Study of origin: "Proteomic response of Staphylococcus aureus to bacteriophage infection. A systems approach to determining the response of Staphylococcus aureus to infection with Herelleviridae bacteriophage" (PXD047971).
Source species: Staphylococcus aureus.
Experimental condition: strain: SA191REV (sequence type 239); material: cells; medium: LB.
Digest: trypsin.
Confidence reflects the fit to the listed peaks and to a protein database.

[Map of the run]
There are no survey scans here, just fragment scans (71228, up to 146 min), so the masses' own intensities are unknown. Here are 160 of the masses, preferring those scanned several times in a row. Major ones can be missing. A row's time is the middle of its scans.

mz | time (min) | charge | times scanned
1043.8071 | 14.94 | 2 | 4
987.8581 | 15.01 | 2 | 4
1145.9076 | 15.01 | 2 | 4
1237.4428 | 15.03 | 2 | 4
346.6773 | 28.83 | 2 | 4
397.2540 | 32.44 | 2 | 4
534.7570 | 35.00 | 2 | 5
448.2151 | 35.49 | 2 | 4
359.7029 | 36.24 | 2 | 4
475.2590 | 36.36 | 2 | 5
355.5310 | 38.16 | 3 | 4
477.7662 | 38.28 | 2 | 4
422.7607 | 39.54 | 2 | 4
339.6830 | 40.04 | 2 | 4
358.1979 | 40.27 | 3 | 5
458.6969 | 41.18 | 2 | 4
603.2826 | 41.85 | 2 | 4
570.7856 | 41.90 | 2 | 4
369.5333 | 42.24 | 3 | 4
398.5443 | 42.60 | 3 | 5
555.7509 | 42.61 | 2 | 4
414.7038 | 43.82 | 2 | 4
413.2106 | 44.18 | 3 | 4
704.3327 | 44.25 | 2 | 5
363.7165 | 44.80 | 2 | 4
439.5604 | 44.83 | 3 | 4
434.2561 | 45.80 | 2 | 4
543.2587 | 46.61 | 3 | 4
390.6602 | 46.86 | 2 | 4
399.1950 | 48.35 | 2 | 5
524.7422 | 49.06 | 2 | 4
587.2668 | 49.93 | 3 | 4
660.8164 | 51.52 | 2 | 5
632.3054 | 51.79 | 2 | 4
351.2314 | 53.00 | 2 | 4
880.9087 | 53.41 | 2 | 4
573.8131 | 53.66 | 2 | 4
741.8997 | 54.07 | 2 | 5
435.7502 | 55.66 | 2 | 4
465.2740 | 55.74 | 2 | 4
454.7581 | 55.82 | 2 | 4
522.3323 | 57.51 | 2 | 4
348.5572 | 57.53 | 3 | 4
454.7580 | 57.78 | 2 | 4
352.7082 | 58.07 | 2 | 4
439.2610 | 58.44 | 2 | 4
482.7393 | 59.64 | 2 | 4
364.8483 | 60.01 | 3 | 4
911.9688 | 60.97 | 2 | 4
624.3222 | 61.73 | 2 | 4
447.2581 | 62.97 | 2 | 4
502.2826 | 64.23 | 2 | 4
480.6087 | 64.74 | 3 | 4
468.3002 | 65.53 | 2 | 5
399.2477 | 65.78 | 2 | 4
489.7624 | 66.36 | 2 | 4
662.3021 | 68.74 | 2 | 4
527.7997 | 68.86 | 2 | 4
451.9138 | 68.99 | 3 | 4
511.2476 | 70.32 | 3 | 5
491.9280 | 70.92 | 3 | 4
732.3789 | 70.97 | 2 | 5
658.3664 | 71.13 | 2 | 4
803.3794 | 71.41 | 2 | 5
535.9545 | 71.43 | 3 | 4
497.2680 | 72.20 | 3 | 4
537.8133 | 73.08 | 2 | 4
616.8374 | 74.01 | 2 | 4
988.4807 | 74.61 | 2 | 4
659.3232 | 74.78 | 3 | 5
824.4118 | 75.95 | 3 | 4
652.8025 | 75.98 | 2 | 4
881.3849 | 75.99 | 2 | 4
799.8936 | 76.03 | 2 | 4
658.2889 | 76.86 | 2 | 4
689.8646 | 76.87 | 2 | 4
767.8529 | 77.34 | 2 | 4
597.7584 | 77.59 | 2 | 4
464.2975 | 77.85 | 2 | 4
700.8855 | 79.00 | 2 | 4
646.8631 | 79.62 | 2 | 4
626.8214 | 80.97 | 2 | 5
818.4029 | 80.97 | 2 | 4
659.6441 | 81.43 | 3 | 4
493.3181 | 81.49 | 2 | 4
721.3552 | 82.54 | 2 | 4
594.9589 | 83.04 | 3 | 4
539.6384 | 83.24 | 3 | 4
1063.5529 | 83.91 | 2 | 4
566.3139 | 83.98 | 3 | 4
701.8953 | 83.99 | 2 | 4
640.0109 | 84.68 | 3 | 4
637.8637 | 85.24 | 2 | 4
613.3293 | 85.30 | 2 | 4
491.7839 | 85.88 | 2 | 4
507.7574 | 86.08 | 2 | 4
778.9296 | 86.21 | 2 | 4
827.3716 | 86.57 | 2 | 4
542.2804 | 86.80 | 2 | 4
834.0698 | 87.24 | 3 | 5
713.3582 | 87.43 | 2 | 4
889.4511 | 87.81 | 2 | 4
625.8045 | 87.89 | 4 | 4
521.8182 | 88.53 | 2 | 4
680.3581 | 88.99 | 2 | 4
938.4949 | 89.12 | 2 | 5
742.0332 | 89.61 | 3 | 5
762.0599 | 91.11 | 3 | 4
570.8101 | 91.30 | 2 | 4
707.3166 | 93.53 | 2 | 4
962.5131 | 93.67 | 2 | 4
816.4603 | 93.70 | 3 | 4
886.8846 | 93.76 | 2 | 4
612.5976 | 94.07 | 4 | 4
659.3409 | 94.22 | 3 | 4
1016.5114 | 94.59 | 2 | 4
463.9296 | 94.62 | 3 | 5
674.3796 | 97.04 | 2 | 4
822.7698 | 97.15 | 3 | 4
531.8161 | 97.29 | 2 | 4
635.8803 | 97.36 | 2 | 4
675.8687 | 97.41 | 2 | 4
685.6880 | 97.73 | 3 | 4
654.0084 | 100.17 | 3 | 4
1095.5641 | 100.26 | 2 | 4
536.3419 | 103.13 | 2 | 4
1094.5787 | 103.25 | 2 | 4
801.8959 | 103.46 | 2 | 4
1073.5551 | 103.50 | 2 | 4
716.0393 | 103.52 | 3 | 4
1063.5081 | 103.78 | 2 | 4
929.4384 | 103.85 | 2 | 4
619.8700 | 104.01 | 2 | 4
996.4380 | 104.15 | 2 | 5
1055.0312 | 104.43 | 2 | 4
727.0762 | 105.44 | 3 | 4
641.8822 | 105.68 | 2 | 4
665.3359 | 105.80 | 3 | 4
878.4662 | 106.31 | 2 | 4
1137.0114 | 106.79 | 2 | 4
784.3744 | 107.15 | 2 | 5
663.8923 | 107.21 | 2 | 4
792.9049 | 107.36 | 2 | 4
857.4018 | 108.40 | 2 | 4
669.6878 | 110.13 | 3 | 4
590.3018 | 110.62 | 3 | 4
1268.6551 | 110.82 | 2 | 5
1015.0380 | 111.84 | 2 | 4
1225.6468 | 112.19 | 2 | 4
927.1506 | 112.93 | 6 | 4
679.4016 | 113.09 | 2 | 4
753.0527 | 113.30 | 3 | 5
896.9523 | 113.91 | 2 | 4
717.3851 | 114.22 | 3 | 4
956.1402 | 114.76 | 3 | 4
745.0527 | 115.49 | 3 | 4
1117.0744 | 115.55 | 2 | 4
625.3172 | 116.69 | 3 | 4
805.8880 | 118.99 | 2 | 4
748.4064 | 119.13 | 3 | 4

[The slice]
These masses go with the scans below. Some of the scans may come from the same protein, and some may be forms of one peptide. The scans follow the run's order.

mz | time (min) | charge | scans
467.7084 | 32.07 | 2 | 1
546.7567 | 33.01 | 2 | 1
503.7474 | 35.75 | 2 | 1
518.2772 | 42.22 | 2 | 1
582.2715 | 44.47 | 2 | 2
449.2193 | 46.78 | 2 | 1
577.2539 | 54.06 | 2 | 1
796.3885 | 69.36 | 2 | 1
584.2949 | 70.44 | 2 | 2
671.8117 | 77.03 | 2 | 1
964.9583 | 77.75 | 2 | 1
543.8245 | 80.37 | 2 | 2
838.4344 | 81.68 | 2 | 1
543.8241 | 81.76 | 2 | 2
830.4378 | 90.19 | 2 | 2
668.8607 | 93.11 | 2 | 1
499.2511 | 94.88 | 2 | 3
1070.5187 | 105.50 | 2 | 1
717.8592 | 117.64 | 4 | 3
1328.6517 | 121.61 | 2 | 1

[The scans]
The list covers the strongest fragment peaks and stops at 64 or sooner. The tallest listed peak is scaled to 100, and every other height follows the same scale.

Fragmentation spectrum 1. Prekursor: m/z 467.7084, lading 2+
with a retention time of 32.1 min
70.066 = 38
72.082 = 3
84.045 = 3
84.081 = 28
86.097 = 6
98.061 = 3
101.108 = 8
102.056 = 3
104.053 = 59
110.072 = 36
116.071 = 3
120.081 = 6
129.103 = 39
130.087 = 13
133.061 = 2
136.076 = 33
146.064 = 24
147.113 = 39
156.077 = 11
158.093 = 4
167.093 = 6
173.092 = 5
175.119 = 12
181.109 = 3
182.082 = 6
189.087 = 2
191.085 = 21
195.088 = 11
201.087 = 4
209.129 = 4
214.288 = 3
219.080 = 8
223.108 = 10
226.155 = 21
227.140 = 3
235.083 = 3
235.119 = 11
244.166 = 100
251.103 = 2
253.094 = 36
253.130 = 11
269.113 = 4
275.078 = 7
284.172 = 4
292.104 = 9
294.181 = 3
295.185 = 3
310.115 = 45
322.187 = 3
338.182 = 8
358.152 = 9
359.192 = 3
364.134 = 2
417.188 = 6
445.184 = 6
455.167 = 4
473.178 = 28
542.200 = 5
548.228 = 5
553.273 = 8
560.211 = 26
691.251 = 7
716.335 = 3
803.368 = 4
Assignment: MSYGHDPK [almost certain]
Protein: Uncharacterized protein (GAY51_02190, A0A6A9GTF2)
Annotation:
70.066 → imm. P
84.081 → imm. K-NH3
101.108 → imm. K
104.053 → imm. M
110.072 → imm. H
129.103 → y1-H2O
130.087 → y1-NH3
136.076 → imm. Y
147.113 → y1
167.093 → internal GH-CO
191.085 → a2
195.088 → internal GH
219.080 → b2
223.108 → internal SY-CO
226.155 → y2-H2O
227.140 → y2-NH3
244.166 → y2
251.103 → internal SY
253.094 → internal HD
310.115 → internal GHD
358.152 → internal YGH
359.192 → y3
364.134 → b3-H2O
445.184 → internal SYGH
473.178 → internal YGHD
553.273 → y5
691.251 → b6
716.335 → y6
803.368 → y7

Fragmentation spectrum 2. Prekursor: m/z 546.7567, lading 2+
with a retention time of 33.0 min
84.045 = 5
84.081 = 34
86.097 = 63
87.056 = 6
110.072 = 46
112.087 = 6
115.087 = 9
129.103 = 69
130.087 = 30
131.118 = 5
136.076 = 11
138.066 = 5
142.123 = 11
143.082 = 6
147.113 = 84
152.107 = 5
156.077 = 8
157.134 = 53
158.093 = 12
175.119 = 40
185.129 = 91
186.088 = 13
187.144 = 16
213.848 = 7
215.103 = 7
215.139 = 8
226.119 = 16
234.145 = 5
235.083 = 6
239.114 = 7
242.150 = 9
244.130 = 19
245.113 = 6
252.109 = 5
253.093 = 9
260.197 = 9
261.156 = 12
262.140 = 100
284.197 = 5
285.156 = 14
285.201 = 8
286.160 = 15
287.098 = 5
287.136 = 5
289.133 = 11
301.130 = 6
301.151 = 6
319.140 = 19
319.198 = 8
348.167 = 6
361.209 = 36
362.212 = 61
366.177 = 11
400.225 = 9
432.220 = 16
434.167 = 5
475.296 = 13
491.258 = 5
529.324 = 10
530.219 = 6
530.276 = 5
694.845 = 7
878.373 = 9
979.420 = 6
Assignment: LTGEDEETAK [highly likely]
Protein: Uncharacterized protein (GAY51_02190, A0A6A9GTF2)
Annotation:
84.045 → imm. E-H2O
84.081 → imm. K-NH3
86.097 → imm. L/I
129.103 → y1-H2O
130.087 → y1-NH3
147.113 → y1
187.144 → a2
215.139 → b2
319.198 → y3
878.373 → y8
979.420 → y9

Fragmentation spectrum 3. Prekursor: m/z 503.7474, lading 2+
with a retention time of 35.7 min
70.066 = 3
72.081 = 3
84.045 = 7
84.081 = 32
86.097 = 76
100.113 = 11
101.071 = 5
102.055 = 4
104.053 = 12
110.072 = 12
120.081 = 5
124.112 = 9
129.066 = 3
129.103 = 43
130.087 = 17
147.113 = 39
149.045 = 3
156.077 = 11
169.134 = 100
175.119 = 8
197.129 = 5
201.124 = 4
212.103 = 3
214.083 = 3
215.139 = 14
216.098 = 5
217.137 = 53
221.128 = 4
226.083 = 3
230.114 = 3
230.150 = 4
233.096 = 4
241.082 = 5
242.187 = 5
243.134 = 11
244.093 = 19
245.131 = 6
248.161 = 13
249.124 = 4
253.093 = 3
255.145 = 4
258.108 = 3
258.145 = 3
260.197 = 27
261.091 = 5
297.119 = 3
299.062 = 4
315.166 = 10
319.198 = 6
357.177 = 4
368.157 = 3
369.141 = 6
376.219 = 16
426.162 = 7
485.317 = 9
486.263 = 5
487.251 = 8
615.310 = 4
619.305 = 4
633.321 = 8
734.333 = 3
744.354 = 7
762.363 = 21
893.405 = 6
Assignment: LMEEQGATK [almost certain]
Protein: Uncharacterized protein (GAY51_02190, A0A6A9GTF2)
Annotation:
84.045 → imm. E-H2O
84.081 → imm. K-NH3
86.097 → imm. L/I
101.071 → imm. Q
102.055 → imm. E
104.053 → imm. M
129.103 → y1-H2O
130.087 → y1-NH3
147.113 → y1
212.103 → internal GAT-H2O
217.137 → a2
230.114 → internal GAT
230.150 → y2-H2O
245.131 → b2
248.161 → y2
319.198 → y3
376.219 → y4
486.263 → y5-H2O
487.251 → y5-NH3
615.310 → y6-H2O
633.321 → y6
744.354 → y7-H2O
762.363 → y7
893.405 → y8

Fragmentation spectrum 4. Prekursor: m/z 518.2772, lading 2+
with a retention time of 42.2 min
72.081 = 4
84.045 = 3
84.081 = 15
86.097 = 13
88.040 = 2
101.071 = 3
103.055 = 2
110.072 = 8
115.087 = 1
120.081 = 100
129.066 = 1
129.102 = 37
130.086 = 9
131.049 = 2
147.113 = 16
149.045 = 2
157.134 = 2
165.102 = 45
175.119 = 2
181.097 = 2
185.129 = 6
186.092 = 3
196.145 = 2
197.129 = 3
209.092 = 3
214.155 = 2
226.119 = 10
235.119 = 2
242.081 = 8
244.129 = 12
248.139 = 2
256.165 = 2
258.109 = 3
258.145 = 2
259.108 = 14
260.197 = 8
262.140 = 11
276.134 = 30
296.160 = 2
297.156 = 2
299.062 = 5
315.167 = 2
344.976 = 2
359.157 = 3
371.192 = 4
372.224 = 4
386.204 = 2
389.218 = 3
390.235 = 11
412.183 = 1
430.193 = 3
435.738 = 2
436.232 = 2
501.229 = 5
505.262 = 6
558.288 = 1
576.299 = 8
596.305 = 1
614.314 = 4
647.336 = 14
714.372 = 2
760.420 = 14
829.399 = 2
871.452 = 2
Assignment: FQLAADKDK [almost certain]
Protein: Uncharacterized protein (GAY51_02190, A0A6A9GTF2)
Annotation:
84.045 → imm. Q-NH3
84.081 → imm. K-NH3
86.097 → imm. L/I
88.040 → imm. D
101.071 → imm. Q
120.081 → imm. F
129.102 → y1-H2O
130.086 → y1-NH3
147.113 → y1
157.134 → internal LA-CO
185.129 → internal LA
244.129 → y2-H2O
248.139 → a2
256.165 → internal LAA
258.109 → internal AAD
259.108 → b2-NH3
262.140 → y2
276.134 → b2
315.167 → y6-H2O^2
359.157 → internal DKD
371.192 → internal LAAD
372.224 → y3-H2O
386.204 → internal AADK
389.218 → b3
390.235 → y3
430.193 → internal ADKD
435.738 → y8-H2O^2
436.232 → y8-NH3^2
505.262 → y4
558.288 → y5-H2O
576.299 → y5
647.336 → y6
760.420 → y7
871.452 → y8-NH3

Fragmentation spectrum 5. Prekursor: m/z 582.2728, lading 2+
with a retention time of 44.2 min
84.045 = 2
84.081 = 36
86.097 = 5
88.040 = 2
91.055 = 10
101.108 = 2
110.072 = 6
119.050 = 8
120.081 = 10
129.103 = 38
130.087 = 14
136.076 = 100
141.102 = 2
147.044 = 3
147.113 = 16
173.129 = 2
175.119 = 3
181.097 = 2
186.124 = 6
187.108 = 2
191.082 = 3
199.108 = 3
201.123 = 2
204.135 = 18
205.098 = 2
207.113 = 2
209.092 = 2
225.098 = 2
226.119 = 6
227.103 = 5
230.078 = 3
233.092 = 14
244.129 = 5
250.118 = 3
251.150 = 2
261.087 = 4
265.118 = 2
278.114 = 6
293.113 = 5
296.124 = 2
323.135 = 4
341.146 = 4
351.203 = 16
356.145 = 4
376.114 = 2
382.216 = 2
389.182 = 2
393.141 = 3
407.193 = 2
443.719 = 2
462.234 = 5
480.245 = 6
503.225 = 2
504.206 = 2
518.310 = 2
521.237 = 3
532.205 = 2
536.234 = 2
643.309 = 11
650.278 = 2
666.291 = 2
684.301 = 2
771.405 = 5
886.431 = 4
Assignment: YNDKYEFGK [almost certain]
Protein: Uncharacterized protein (GAY51_02190, A0A6A9GTF2)
Annotation:
84.045 → imm. E-H2O
84.081 → imm. K-NH3
88.040 → imm. D
101.108 → imm. K
120.081 → imm. F
129.103 → y1-H2O
130.087 → y1-NH3
136.076 → imm. Y
147.113 → y1
186.124 → y2-H2O
187.108 → y2-NH3
204.135 → y2
205.098 → internal FG
230.078 → internal ND
244.129 → internal DK
250.118 → a2
261.087 → b2-NH3
265.118 → internal YE-CO
278.114 → b2
293.113 → internal YE
351.203 → y3
376.114 → b3-NH3
393.141 → b3
407.193 → internal DKY
443.719 → y7^2
462.234 → y4-H2O
480.245 → y4
503.225 → b4-H2O
504.206 → b4-NH3
521.237 → b4
536.234 → internal DKYE
643.309 → y5
666.291 → b5-H2O
684.301 → b5
771.405 → y6
886.431 → y7

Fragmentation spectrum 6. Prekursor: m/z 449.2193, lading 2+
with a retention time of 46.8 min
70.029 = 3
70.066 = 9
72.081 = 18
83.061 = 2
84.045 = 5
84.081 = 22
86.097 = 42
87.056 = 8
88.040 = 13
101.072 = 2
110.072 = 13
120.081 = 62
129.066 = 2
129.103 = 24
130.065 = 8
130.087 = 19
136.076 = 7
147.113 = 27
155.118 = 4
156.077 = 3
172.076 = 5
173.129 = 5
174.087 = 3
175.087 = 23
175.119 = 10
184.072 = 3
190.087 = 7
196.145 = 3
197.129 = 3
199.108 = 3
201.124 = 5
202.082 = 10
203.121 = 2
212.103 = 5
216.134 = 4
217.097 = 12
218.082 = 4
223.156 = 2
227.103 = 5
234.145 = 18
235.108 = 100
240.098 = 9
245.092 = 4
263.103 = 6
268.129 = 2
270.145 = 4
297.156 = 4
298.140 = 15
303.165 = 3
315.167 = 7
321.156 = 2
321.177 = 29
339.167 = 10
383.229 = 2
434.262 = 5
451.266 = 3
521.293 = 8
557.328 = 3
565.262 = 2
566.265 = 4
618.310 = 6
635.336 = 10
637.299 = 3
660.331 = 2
Assignment: DFNSLSSK [almost certain]
Protein: Uncharacterized protein (GAY51_02190, A0A6A9GTF2)
Annotation:
84.081 → imm. K-NH3
86.097 → imm. L/I
87.056 → imm. N
88.040 → a1
120.081 → imm. F
129.103 → y1-H2O
130.087 → y1-NH3
147.113 → y1
173.129 → internal SL-CO
174.087 → internal NS-CO
184.072 → internal NS-H2O
201.124 → internal SL
202.082 → internal NS
216.134 → y2-H2O
234.145 → y2
235.108 → a2
245.092 → b2-H2O
263.103 → b2
297.156 → internal NSL-H2O
303.165 → y3-H2O
315.167 → internal NSL
321.177 → y3
434.262 → y4
521.293 → y5
618.310 → y6-NH3
635.336 → y6

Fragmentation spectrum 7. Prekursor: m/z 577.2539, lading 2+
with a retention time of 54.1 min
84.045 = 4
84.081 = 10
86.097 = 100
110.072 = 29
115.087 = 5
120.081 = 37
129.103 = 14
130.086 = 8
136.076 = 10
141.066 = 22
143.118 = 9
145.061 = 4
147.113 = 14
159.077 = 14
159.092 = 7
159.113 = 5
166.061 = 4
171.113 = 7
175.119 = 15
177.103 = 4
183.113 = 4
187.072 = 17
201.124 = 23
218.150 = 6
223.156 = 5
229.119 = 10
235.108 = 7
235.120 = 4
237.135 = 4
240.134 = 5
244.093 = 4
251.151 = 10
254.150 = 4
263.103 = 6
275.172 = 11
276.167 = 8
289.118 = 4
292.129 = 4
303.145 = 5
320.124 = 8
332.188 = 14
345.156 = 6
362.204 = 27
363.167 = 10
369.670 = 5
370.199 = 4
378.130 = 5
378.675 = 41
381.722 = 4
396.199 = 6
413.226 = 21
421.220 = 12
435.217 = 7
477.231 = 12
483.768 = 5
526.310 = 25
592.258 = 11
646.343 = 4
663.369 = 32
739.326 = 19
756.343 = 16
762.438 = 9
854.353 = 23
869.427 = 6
Assignment: ADIDFDDSGAK [almost certain]
Protein: Uncharacterized protein (GAY51_02190, A0A6A9GTF2)
Annotation:
84.081 → imm. K-NH3
86.097 → imm. L/I
120.081 → imm. F
129.103 → y1-H2O
130.086 → y1-NH3
145.061 → internal SG
147.113 → y1
159.077 → a2
187.072 → b2
201.124 → y2-NH3
218.150 → y2
229.119 → internal DI
235.108 → internal DF-CO
263.103 → internal DF
275.172 → y3
362.204 → y4
378.130 → internal DFD
477.231 → y5
592.258 → y6
739.326 → y7
854.353 → y8

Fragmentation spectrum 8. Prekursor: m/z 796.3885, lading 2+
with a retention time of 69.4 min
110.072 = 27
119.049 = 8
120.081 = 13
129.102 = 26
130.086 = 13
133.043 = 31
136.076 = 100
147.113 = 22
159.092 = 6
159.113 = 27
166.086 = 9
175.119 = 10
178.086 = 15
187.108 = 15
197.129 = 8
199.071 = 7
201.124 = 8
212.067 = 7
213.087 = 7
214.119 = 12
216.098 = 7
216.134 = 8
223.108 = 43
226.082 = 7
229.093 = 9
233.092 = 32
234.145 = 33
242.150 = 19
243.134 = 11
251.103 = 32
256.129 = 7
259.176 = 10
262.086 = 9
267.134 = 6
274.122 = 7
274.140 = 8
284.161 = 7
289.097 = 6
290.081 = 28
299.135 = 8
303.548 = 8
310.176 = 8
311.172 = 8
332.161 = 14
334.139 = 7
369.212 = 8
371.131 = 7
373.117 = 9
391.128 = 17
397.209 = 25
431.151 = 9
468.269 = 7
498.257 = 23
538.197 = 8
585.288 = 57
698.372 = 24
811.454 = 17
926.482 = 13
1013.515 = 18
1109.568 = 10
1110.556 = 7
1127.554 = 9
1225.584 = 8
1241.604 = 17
Assignment: YSVNNSDLLSTYSK isolated at M+1 [almost certain]
Protein: Uncharacterized protein (GAY51_02190, A0A6A9GTF2)
Annotation:
129.102 → y1-H2O
130.086 → y1-NH3
136.076 → imm. Y
147.113 → y1
159.113 → internal SV-CO
187.108 → internal SV
201.124 → internal LS
214.119 → internal VN
216.134 → y2-H2O
223.108 → a2
229.093 → internal NN
233.092 → b2-H2O
234.145 → y2
251.103 → b2
332.161 → b3-H2O
397.209 → y3
431.151 → internal NNSD
498.257 → y4
585.288 → y5
698.372 → y6
811.454 → y7
926.482 → y8
1013.515 → y9
1127.554 → y10
1241.604 → y11

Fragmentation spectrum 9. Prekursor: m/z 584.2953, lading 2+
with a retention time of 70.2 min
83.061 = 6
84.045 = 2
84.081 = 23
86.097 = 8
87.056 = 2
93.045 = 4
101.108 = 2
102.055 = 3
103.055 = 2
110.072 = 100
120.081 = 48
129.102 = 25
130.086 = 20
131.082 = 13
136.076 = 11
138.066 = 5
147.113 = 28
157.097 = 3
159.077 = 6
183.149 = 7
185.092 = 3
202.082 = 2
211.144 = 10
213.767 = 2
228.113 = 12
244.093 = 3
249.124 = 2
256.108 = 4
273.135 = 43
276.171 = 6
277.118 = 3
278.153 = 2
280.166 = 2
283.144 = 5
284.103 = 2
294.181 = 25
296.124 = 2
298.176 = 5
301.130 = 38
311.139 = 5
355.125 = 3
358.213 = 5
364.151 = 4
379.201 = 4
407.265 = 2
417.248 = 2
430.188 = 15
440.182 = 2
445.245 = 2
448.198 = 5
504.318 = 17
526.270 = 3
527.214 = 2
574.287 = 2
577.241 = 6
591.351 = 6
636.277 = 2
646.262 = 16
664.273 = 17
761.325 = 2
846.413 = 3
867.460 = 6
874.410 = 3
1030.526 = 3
Assignment: HYFESPLFK [almost certain]
Protein: Uncharacterized protein (GAY51_02190, A0A6A9GTF2)
Annotation:
84.045 → imm. E-H2O
84.081 → imm. K-NH3
86.097 → imm. L/I
101.108 → imm. K
102.055 → imm. E
110.072 → imm. H
120.081 → imm. F
129.102 → y1-H2O
130.086 → y1-NH3
136.076 → imm. Y
147.113 → y1
157.097 → internal SP-CO
183.149 → internal PL-CO
185.092 → internal SP
211.144 → internal PL
249.124 → internal FE-CO
273.135 → a2
276.171 → y2-H2O
277.118 → internal FE
280.166 → internal SPL-H2O
283.144 → internal YF-CO
294.181 → y2
298.176 → internal SPL
301.130 → b2
311.139 → internal YF
358.213 → internal PLF
364.151 → internal FES
407.265 → y3
430.188 → b3-H2O
440.182 → internal YFE
445.245 → internal SPLF
448.198 → b3
504.318 → y4
527.214 → internal YFES
577.241 → b4
591.351 → y5
636.277 → a5
646.262 → b5-H2O
664.273 → b5
761.325 → b6
846.413 → a7
867.460 → y7
874.410 → b7
1030.526 → y8

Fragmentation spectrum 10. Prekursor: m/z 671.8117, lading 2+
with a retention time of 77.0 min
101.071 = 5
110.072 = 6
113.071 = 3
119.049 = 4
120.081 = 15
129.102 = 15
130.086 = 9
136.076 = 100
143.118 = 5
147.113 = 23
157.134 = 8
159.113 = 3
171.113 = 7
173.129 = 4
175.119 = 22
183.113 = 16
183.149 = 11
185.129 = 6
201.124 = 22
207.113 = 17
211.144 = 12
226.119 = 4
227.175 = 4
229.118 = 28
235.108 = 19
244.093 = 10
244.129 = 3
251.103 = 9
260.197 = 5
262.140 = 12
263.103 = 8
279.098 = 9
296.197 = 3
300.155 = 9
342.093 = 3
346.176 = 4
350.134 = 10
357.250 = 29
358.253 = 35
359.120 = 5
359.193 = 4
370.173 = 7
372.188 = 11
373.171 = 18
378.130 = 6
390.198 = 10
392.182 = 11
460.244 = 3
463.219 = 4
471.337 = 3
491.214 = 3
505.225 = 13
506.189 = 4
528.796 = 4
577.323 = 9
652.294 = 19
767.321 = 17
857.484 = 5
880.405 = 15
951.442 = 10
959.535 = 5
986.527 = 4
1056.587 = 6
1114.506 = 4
Assignment: LDYALDFDQDK [almost certain]
Protein: Uncharacterized protein (GAY51_02190, A0A6A9GTF2)
Annotation:
101.071 → imm. Q
120.081 → imm. F
129.102 → y1-H2O
130.086 → y1-NH3
136.076 → imm. Y
147.113 → y1
157.134 → internal AL-CO
185.129 → internal AL
201.124 → a2
207.113 → internal YA-CO
229.118 → b2
235.108 → internal YA
244.093 → internal DQ
244.129 → y2-H2O
251.103 → internal DY-CO
262.140 → y2
263.103 → internal DF
279.098 → internal DY
300.155 → internal ALD
350.134 → internal DYA
359.120 → internal DQD
372.188 → y3-H2O
373.171 → y3-NH3
378.130 → internal DFD
390.198 → y3
392.182 → b3
463.219 → b4
491.214 → internal LDFD
505.225 → y4
506.189 → internal DFDQ
652.294 → y5
767.321 → y6
880.405 → y7
951.442 → y8
1114.506 → y9

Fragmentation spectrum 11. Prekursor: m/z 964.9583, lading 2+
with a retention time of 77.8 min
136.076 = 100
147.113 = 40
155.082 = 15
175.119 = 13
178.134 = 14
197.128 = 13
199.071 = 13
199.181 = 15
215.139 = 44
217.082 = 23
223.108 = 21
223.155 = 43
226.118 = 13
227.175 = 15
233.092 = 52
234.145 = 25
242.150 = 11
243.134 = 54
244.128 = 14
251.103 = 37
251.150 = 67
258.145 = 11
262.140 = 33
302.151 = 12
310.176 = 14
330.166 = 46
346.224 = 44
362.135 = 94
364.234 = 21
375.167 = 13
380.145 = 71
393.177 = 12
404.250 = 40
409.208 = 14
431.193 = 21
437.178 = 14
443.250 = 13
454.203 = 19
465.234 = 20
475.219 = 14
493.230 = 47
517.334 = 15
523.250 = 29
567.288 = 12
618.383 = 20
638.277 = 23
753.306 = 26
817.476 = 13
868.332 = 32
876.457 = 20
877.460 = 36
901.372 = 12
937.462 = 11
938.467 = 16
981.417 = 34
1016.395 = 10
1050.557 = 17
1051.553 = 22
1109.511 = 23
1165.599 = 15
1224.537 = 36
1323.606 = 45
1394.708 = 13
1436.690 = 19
Assignment: YSELIVDKLDDDNFDK [almost certain]
Protein: Uncharacterized protein (GAY51_02190, A0A6A9GTF2)
Annotation:
136.076 → imm. Y
147.113 → y1
199.071 → internal SE-H2O
199.181 → internal LI-CO
215.139 → internal EL-CO
217.082 → internal SE
223.108 → a2
227.175 → internal LI
233.092 → b2-H2O
243.134 → internal EL
244.128 → y2-H2O
251.103 → b2
262.140 → y2
330.166 → internal SEL
362.135 → b3-H2O
380.145 → b3
409.208 → y3
443.250 → internal SELI
465.234 → a4
475.219 → b4-H2O
493.230 → b4
523.250 → y4
638.277 → y5
753.306 → y6
868.332 → y7
981.417 → y8
1109.511 → y9
1224.537 → y10
1323.606 → y11
1436.690 → y12

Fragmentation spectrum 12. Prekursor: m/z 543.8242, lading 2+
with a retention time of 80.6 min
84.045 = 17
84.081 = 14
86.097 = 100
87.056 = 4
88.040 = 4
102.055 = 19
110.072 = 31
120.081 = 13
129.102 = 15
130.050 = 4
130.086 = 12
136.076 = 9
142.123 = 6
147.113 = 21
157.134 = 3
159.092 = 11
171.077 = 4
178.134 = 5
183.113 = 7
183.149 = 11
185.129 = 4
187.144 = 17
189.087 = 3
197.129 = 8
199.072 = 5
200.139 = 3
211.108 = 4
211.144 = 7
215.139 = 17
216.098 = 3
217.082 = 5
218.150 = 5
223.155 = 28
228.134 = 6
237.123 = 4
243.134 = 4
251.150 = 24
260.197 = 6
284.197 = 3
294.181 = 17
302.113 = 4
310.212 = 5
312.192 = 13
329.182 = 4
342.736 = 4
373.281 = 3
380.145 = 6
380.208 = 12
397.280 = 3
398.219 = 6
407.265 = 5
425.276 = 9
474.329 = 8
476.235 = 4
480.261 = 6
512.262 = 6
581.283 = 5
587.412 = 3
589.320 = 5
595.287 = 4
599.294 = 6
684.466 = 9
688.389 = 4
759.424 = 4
Assignment: ITLAVLEEAK [almost certain]
Protein: Uncharacterized protein (GAY51_02190, A0A6A9GTF2)
Annotation:
84.045 → imm. E-H2O
84.081 → imm. K-NH3
86.097 → imm. L/I
102.055 → imm. E
129.102 → y1-H2O
130.086 → y1-NH3
147.113 → y1
187.144 → a2
197.129 → b2-H2O
200.139 → y2-H2O
215.139 → b2
218.150 → y2
284.197 → internal LAV
310.212 → b3-H2O
329.182 → y3-H2O
397.280 → internal LAVL
476.235 → y4
589.320 → y5
688.389 → y6
759.424 → y7
Probable second peptide in the scan: HIFNSETDPITLIK (3+, m/z 543.29): b2 251.150, y2 260.197, y3 373.281, b3 398.219, y4 474.329, b4 512.262, y5 587.412, b5 599.294, y6 684.466

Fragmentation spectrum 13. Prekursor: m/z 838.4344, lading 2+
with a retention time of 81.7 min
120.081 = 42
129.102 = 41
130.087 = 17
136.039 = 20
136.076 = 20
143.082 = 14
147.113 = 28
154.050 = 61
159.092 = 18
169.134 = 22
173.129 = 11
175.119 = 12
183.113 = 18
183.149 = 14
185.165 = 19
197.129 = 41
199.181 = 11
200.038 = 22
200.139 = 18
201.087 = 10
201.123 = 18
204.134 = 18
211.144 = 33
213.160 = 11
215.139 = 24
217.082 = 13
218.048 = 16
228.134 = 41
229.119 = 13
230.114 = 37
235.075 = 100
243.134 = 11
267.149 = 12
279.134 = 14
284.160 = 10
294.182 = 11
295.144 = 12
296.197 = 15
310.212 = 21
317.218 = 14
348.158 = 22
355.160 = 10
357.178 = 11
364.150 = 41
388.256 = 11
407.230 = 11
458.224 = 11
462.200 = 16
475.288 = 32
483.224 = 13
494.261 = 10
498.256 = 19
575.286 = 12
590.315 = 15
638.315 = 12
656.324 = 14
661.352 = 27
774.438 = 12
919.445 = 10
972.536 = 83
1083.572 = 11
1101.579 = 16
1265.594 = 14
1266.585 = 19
Assignment: SM(ox)INLEPTIADSALGK [almost certain]
Protein: Uncharacterized protein (GAY51_02190, A0A6A9GTF2)
Annotation:
129.102 → y1-H2O
130.087 → y1-NH3
147.113 → y1
204.134 → y2
235.075 → b2
284.160 → b3-CH4SO
317.218 → y3
348.158 → b3
357.178 → internal NLE
388.256 → y4
462.200 → b4
475.288 → y5
498.256 → internal PTIAD
575.286 → b5
590.315 → y6
661.352 → y7
774.438 → y8
972.536 → y10
1083.572 → y11-H2O
1101.579 → y11

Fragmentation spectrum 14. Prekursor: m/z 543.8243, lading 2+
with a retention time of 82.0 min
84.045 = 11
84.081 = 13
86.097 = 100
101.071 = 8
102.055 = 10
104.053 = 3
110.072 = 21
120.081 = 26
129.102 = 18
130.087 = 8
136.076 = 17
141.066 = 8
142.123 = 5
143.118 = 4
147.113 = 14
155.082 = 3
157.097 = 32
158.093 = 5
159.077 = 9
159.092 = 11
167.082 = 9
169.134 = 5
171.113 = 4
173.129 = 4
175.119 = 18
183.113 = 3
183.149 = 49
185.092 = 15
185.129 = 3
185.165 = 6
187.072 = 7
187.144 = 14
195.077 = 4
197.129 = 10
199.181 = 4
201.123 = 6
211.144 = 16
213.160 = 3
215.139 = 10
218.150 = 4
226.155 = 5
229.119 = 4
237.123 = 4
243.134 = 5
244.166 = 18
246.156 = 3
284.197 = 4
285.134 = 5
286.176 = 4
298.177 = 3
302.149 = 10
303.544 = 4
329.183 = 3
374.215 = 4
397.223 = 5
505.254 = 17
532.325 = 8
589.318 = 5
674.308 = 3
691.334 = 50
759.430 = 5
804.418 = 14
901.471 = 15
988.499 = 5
The same precursor as scan 12. The peaks in common include that scan's b2, y1, y2, y5 and y7.
Assignment: ITLAVLEEAK [almost certain]
Protein: Uncharacterized protein (GAY51_02190, A0A6A9GTF2)
Annotation:
84.045 → imm. E-H2O
84.081 → imm. K-NH3
86.097 → imm. L/I
102.055 → imm. E
129.102 → y1-H2O
130.087 → y1-NH3
147.113 → y1
187.144 → a2
197.129 → b2-H2O
201.123 → y2-NH3
215.139 → b2
218.150 → y2
284.197 → internal LAV
286.176 → internal TLA
329.183 → y3-H2O
589.318 → y5
759.430 → y7

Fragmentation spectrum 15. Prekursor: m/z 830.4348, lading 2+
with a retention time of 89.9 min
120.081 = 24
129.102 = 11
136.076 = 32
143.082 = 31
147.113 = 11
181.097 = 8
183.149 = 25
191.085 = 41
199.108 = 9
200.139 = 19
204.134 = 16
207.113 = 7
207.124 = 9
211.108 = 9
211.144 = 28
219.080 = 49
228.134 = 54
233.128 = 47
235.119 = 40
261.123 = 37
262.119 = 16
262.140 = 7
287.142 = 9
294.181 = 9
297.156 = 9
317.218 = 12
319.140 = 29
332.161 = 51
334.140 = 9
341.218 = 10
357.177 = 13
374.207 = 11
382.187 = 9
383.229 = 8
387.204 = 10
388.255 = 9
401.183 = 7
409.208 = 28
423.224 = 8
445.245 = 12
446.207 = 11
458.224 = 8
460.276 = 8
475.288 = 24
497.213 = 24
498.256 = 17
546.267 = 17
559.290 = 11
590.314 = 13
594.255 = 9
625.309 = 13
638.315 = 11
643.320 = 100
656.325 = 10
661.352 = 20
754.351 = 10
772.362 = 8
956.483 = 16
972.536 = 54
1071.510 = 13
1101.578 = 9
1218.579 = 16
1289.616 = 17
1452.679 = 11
Relative to scan 13, this peptide measures about 16.00 Da lighter. Shared peaks include that scan's y2, y3, y4, y5, y6, y7, y10 and y11. Moved by the same mass: that scan's b2 to 219.080, b3 to 332.161, b4 to 446.207, b5 to 559.290.
Assignment: SMINLEPTIADSALGK [almost certain]
Protein: Uncharacterized protein (GAY51_02190, A0A6A9GTF2)
Annotation:
129.102 → y1-H2O
147.113 → y1
191.085 → a2
204.134 → y2
219.080 → b2
317.218 → y3
332.161 → b3
341.218 → internal INL
357.177 → internal NLE
383.229 → internal PTIA
388.255 → y4
446.207 → b4
475.288 → y5
498.256 → internal PTIAD
559.290 → b5
590.314 → y6
661.352 → y7
972.536 → y10
1101.578 → y11

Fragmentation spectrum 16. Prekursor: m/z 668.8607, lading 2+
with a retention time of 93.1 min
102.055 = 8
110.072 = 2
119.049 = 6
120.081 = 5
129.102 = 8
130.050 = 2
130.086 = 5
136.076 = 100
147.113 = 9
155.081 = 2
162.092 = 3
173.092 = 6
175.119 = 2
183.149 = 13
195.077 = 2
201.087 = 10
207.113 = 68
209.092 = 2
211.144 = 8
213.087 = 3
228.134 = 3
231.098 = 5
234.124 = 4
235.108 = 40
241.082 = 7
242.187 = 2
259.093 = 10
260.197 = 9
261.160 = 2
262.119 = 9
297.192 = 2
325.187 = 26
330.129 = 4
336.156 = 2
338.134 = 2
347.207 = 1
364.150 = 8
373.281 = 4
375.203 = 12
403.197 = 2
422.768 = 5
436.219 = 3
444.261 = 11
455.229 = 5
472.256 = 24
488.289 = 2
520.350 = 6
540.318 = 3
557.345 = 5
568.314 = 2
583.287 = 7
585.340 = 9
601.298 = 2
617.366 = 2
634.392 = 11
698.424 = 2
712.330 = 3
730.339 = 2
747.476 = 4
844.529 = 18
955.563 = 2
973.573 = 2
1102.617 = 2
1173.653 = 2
Assignment: YAEEPINFILK [almost certain]
Protein: Uncharacterized protein (GAY51_02190, A0A6A9GTF2)
Annotation:
102.055 → imm. E
120.081 → imm. F
129.102 → y1-H2O
130.086 → y1-NH3
136.076 → imm. Y
147.113 → y1
173.092 → internal AE-CO
183.149 → internal PI-CO
201.087 → internal AE
207.113 → a2
211.144 → internal PI
228.134 → internal IN
231.098 → internal EE-CO
234.124 → internal NF-CO
235.108 → b2
241.082 → internal EE-H2O
242.187 → y2-H2O
259.093 → internal EE
260.197 → y2
261.160 → internal FI
262.119 → internal NF
325.187 → internal PIN
330.129 → internal AEE
336.156 → a3
364.150 → b3
373.281 → y3
375.203 → internal INF
422.768 → y7^2
472.256 → internal PINF
488.289 → internal INFI
520.350 → y4
585.340 → internal PINFI
617.366 → y5-NH3
634.392 → y5
698.424 → internal PINFIL
747.476 → y6
844.529 → y7
955.563 → y8-H2O
973.573 → y8
1102.617 → y9
1173.653 → y10

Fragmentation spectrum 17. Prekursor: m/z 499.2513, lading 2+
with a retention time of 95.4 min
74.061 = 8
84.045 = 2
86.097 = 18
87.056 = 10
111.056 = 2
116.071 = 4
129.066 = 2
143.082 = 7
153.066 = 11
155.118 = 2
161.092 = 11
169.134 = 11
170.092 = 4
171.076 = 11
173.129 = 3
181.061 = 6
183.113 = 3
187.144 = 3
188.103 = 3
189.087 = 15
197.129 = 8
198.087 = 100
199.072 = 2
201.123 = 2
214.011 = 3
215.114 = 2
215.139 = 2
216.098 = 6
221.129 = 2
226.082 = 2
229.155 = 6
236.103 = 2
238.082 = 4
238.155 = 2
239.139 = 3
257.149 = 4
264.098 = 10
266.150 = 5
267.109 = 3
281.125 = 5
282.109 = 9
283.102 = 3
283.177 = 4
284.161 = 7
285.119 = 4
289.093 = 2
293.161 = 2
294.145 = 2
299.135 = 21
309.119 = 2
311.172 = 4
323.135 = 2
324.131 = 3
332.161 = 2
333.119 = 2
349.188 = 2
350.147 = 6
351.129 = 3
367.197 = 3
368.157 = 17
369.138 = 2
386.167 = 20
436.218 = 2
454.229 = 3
Assignment: no peptide assigned

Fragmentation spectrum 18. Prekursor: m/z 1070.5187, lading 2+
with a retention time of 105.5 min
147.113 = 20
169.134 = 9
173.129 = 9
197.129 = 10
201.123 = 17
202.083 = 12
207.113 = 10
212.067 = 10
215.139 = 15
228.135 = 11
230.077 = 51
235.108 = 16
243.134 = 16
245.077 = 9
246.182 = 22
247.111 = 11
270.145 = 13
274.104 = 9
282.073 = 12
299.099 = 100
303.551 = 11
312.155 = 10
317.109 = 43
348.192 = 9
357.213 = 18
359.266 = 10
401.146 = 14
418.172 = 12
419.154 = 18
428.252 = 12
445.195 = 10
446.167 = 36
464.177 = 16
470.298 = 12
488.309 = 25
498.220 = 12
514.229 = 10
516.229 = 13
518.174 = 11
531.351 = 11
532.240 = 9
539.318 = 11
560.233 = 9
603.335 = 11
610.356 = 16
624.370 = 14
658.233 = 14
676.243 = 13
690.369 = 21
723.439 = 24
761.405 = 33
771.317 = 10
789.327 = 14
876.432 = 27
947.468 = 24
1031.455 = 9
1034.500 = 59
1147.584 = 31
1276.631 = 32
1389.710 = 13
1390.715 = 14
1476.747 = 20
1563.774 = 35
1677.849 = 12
Assignment: DNSFLSSLELSADASDEIVK [almost certain]
Protein: Uncharacterized protein (GAY51_02190, A0A6A9GTF2)
Annotation:
147.113 → y1
173.129 → internal LS-CO
201.123 → internal LS
202.083 → a2
207.113 → internal SF-CO
212.067 → b2-H2O
215.139 → internal LE-CO
230.077 → b2
235.108 → internal SF
243.134 → internal LE
245.077 → internal DE
246.182 → y2
274.104 → internal SAD
299.099 → b3-H2O
317.109 → b3
348.192 → internal SFL
359.266 → y3
445.195 → internal SDEI
446.167 → b4-H2O
464.177 → b4
470.298 → y4-H2O
488.309 → y4
560.233 → b5-NH3
603.335 → y5
690.369 → y6
761.405 → y7
876.432 → y8
947.468 → y9
1034.500 → y10
1147.584 → y11
1276.631 → y12
1389.710 → y13
1390.715 → y13 iso1
1476.747 → y14
1563.774 → y15

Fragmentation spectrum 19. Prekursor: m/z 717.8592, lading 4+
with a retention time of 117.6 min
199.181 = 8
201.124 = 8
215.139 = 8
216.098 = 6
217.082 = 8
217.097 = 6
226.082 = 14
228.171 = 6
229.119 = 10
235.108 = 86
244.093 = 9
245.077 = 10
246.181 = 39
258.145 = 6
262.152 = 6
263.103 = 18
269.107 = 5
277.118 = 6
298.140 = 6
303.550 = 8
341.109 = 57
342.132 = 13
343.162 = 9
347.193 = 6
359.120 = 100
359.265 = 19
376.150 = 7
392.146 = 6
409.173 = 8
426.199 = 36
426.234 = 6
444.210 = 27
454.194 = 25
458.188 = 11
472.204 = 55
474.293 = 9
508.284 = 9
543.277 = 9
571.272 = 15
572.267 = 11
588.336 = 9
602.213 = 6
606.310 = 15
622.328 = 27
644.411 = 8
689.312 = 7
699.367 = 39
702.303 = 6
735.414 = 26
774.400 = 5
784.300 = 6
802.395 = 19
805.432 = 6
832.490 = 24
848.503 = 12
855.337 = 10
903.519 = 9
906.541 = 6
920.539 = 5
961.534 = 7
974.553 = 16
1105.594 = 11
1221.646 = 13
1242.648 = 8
Assignment: not identified
A peptide near this m/z would explain some peaks: DFEADSLMHMAALLSATAEK (3+, m/z 717.67): b2 263.103, y3 347.193, b3 392.146, y6 606.310, y9 903.519, y10 974.553, y11 1105.594, y12 1242.648

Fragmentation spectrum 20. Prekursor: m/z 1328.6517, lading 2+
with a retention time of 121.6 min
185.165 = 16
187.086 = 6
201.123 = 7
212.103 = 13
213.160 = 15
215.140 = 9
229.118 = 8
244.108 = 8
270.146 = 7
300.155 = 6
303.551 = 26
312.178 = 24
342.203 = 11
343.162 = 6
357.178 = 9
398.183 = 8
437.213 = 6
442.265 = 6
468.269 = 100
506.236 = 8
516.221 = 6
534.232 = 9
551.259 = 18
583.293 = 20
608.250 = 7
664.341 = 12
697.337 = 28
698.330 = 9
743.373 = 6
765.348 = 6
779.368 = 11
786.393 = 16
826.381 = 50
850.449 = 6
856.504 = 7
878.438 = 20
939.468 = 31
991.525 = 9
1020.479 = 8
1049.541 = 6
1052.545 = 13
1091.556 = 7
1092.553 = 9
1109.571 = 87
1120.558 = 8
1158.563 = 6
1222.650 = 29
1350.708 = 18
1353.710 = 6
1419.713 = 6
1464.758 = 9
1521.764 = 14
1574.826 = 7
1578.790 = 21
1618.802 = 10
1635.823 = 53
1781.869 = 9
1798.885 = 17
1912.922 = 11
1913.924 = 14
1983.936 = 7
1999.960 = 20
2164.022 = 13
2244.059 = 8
Assignment: not identified

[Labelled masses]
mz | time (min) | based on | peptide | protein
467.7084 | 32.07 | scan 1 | MSYGHDPK | Uncharacterized protein (A0A6A9GTF2)
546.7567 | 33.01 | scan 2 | LTGEDEETAK | Uncharacterized protein (A0A6A9GTF2)
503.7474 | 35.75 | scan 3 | LMEEQGATK | Uncharacterized protein (A0A6A9GTF2)
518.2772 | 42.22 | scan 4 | FQLAADKDK | Uncharacterized protein (A0A6A9GTF2)
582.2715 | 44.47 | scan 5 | YNDKYEFGK | Uncharacterized protein (A0A6A9GTF2)
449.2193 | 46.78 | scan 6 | DFNSLSSK | Uncharacterized protein (A0A6A9GTF2)
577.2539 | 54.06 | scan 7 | ADIDFDDSGAK | Uncharacterized protein (A0A6A9GTF2)
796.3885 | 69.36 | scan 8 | YSVNNSDLLSTYSK isolated at M+1 | Uncharacterized protein (A0A6A9GTF2)
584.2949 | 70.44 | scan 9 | HYFESPLFK | Uncharacterized protein (A0A6A9GTF2)
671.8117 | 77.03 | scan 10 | LDYALDFDQDK | Uncharacterized protein (A0A6A9GTF2)
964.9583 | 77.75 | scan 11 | YSELIVDKLDDDNFDK | Uncharacterized protein (A0A6A9GTF2)
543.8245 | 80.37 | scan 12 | ITLAVLEEAK | Uncharacterized protein (A0A6A9GTF2)
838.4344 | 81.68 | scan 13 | SM(ox)INLEPTIADSALGK | Uncharacterized protein (A0A6A9GTF2)
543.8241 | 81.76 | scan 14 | ITLAVLEEAK | Uncharacterized protein (A0A6A9GTF2)
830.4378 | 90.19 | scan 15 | SMINLEPTIADSALGK | Uncharacterized protein (A0A6A9GTF2)
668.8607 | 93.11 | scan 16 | YAEEPINFILK | Uncharacterized protein (A0A6A9GTF2)
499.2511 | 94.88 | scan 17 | unknown | -
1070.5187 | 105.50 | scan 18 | DNSFLSSLELSADASDEIVK | Uncharacterized protein (A0A6A9GTF2)
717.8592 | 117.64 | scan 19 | unknown | -
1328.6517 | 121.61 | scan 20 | unknown | -

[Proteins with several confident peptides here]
- Scans 1, 2, 3, 4, 5, 6, 7, 8, 9, 10, 11, 12, 13, 14, 15, 16 and 18: 15 peptides of Uncharacterized protein (GAY51_02190, A0A6A9GTF2). These scans cover residues 68-87, 103-110, 114-147, 150-173, 205-220, 250-259, 267-275, 340-350, 372-380, 446-456 and 463-481 of its 507 residues.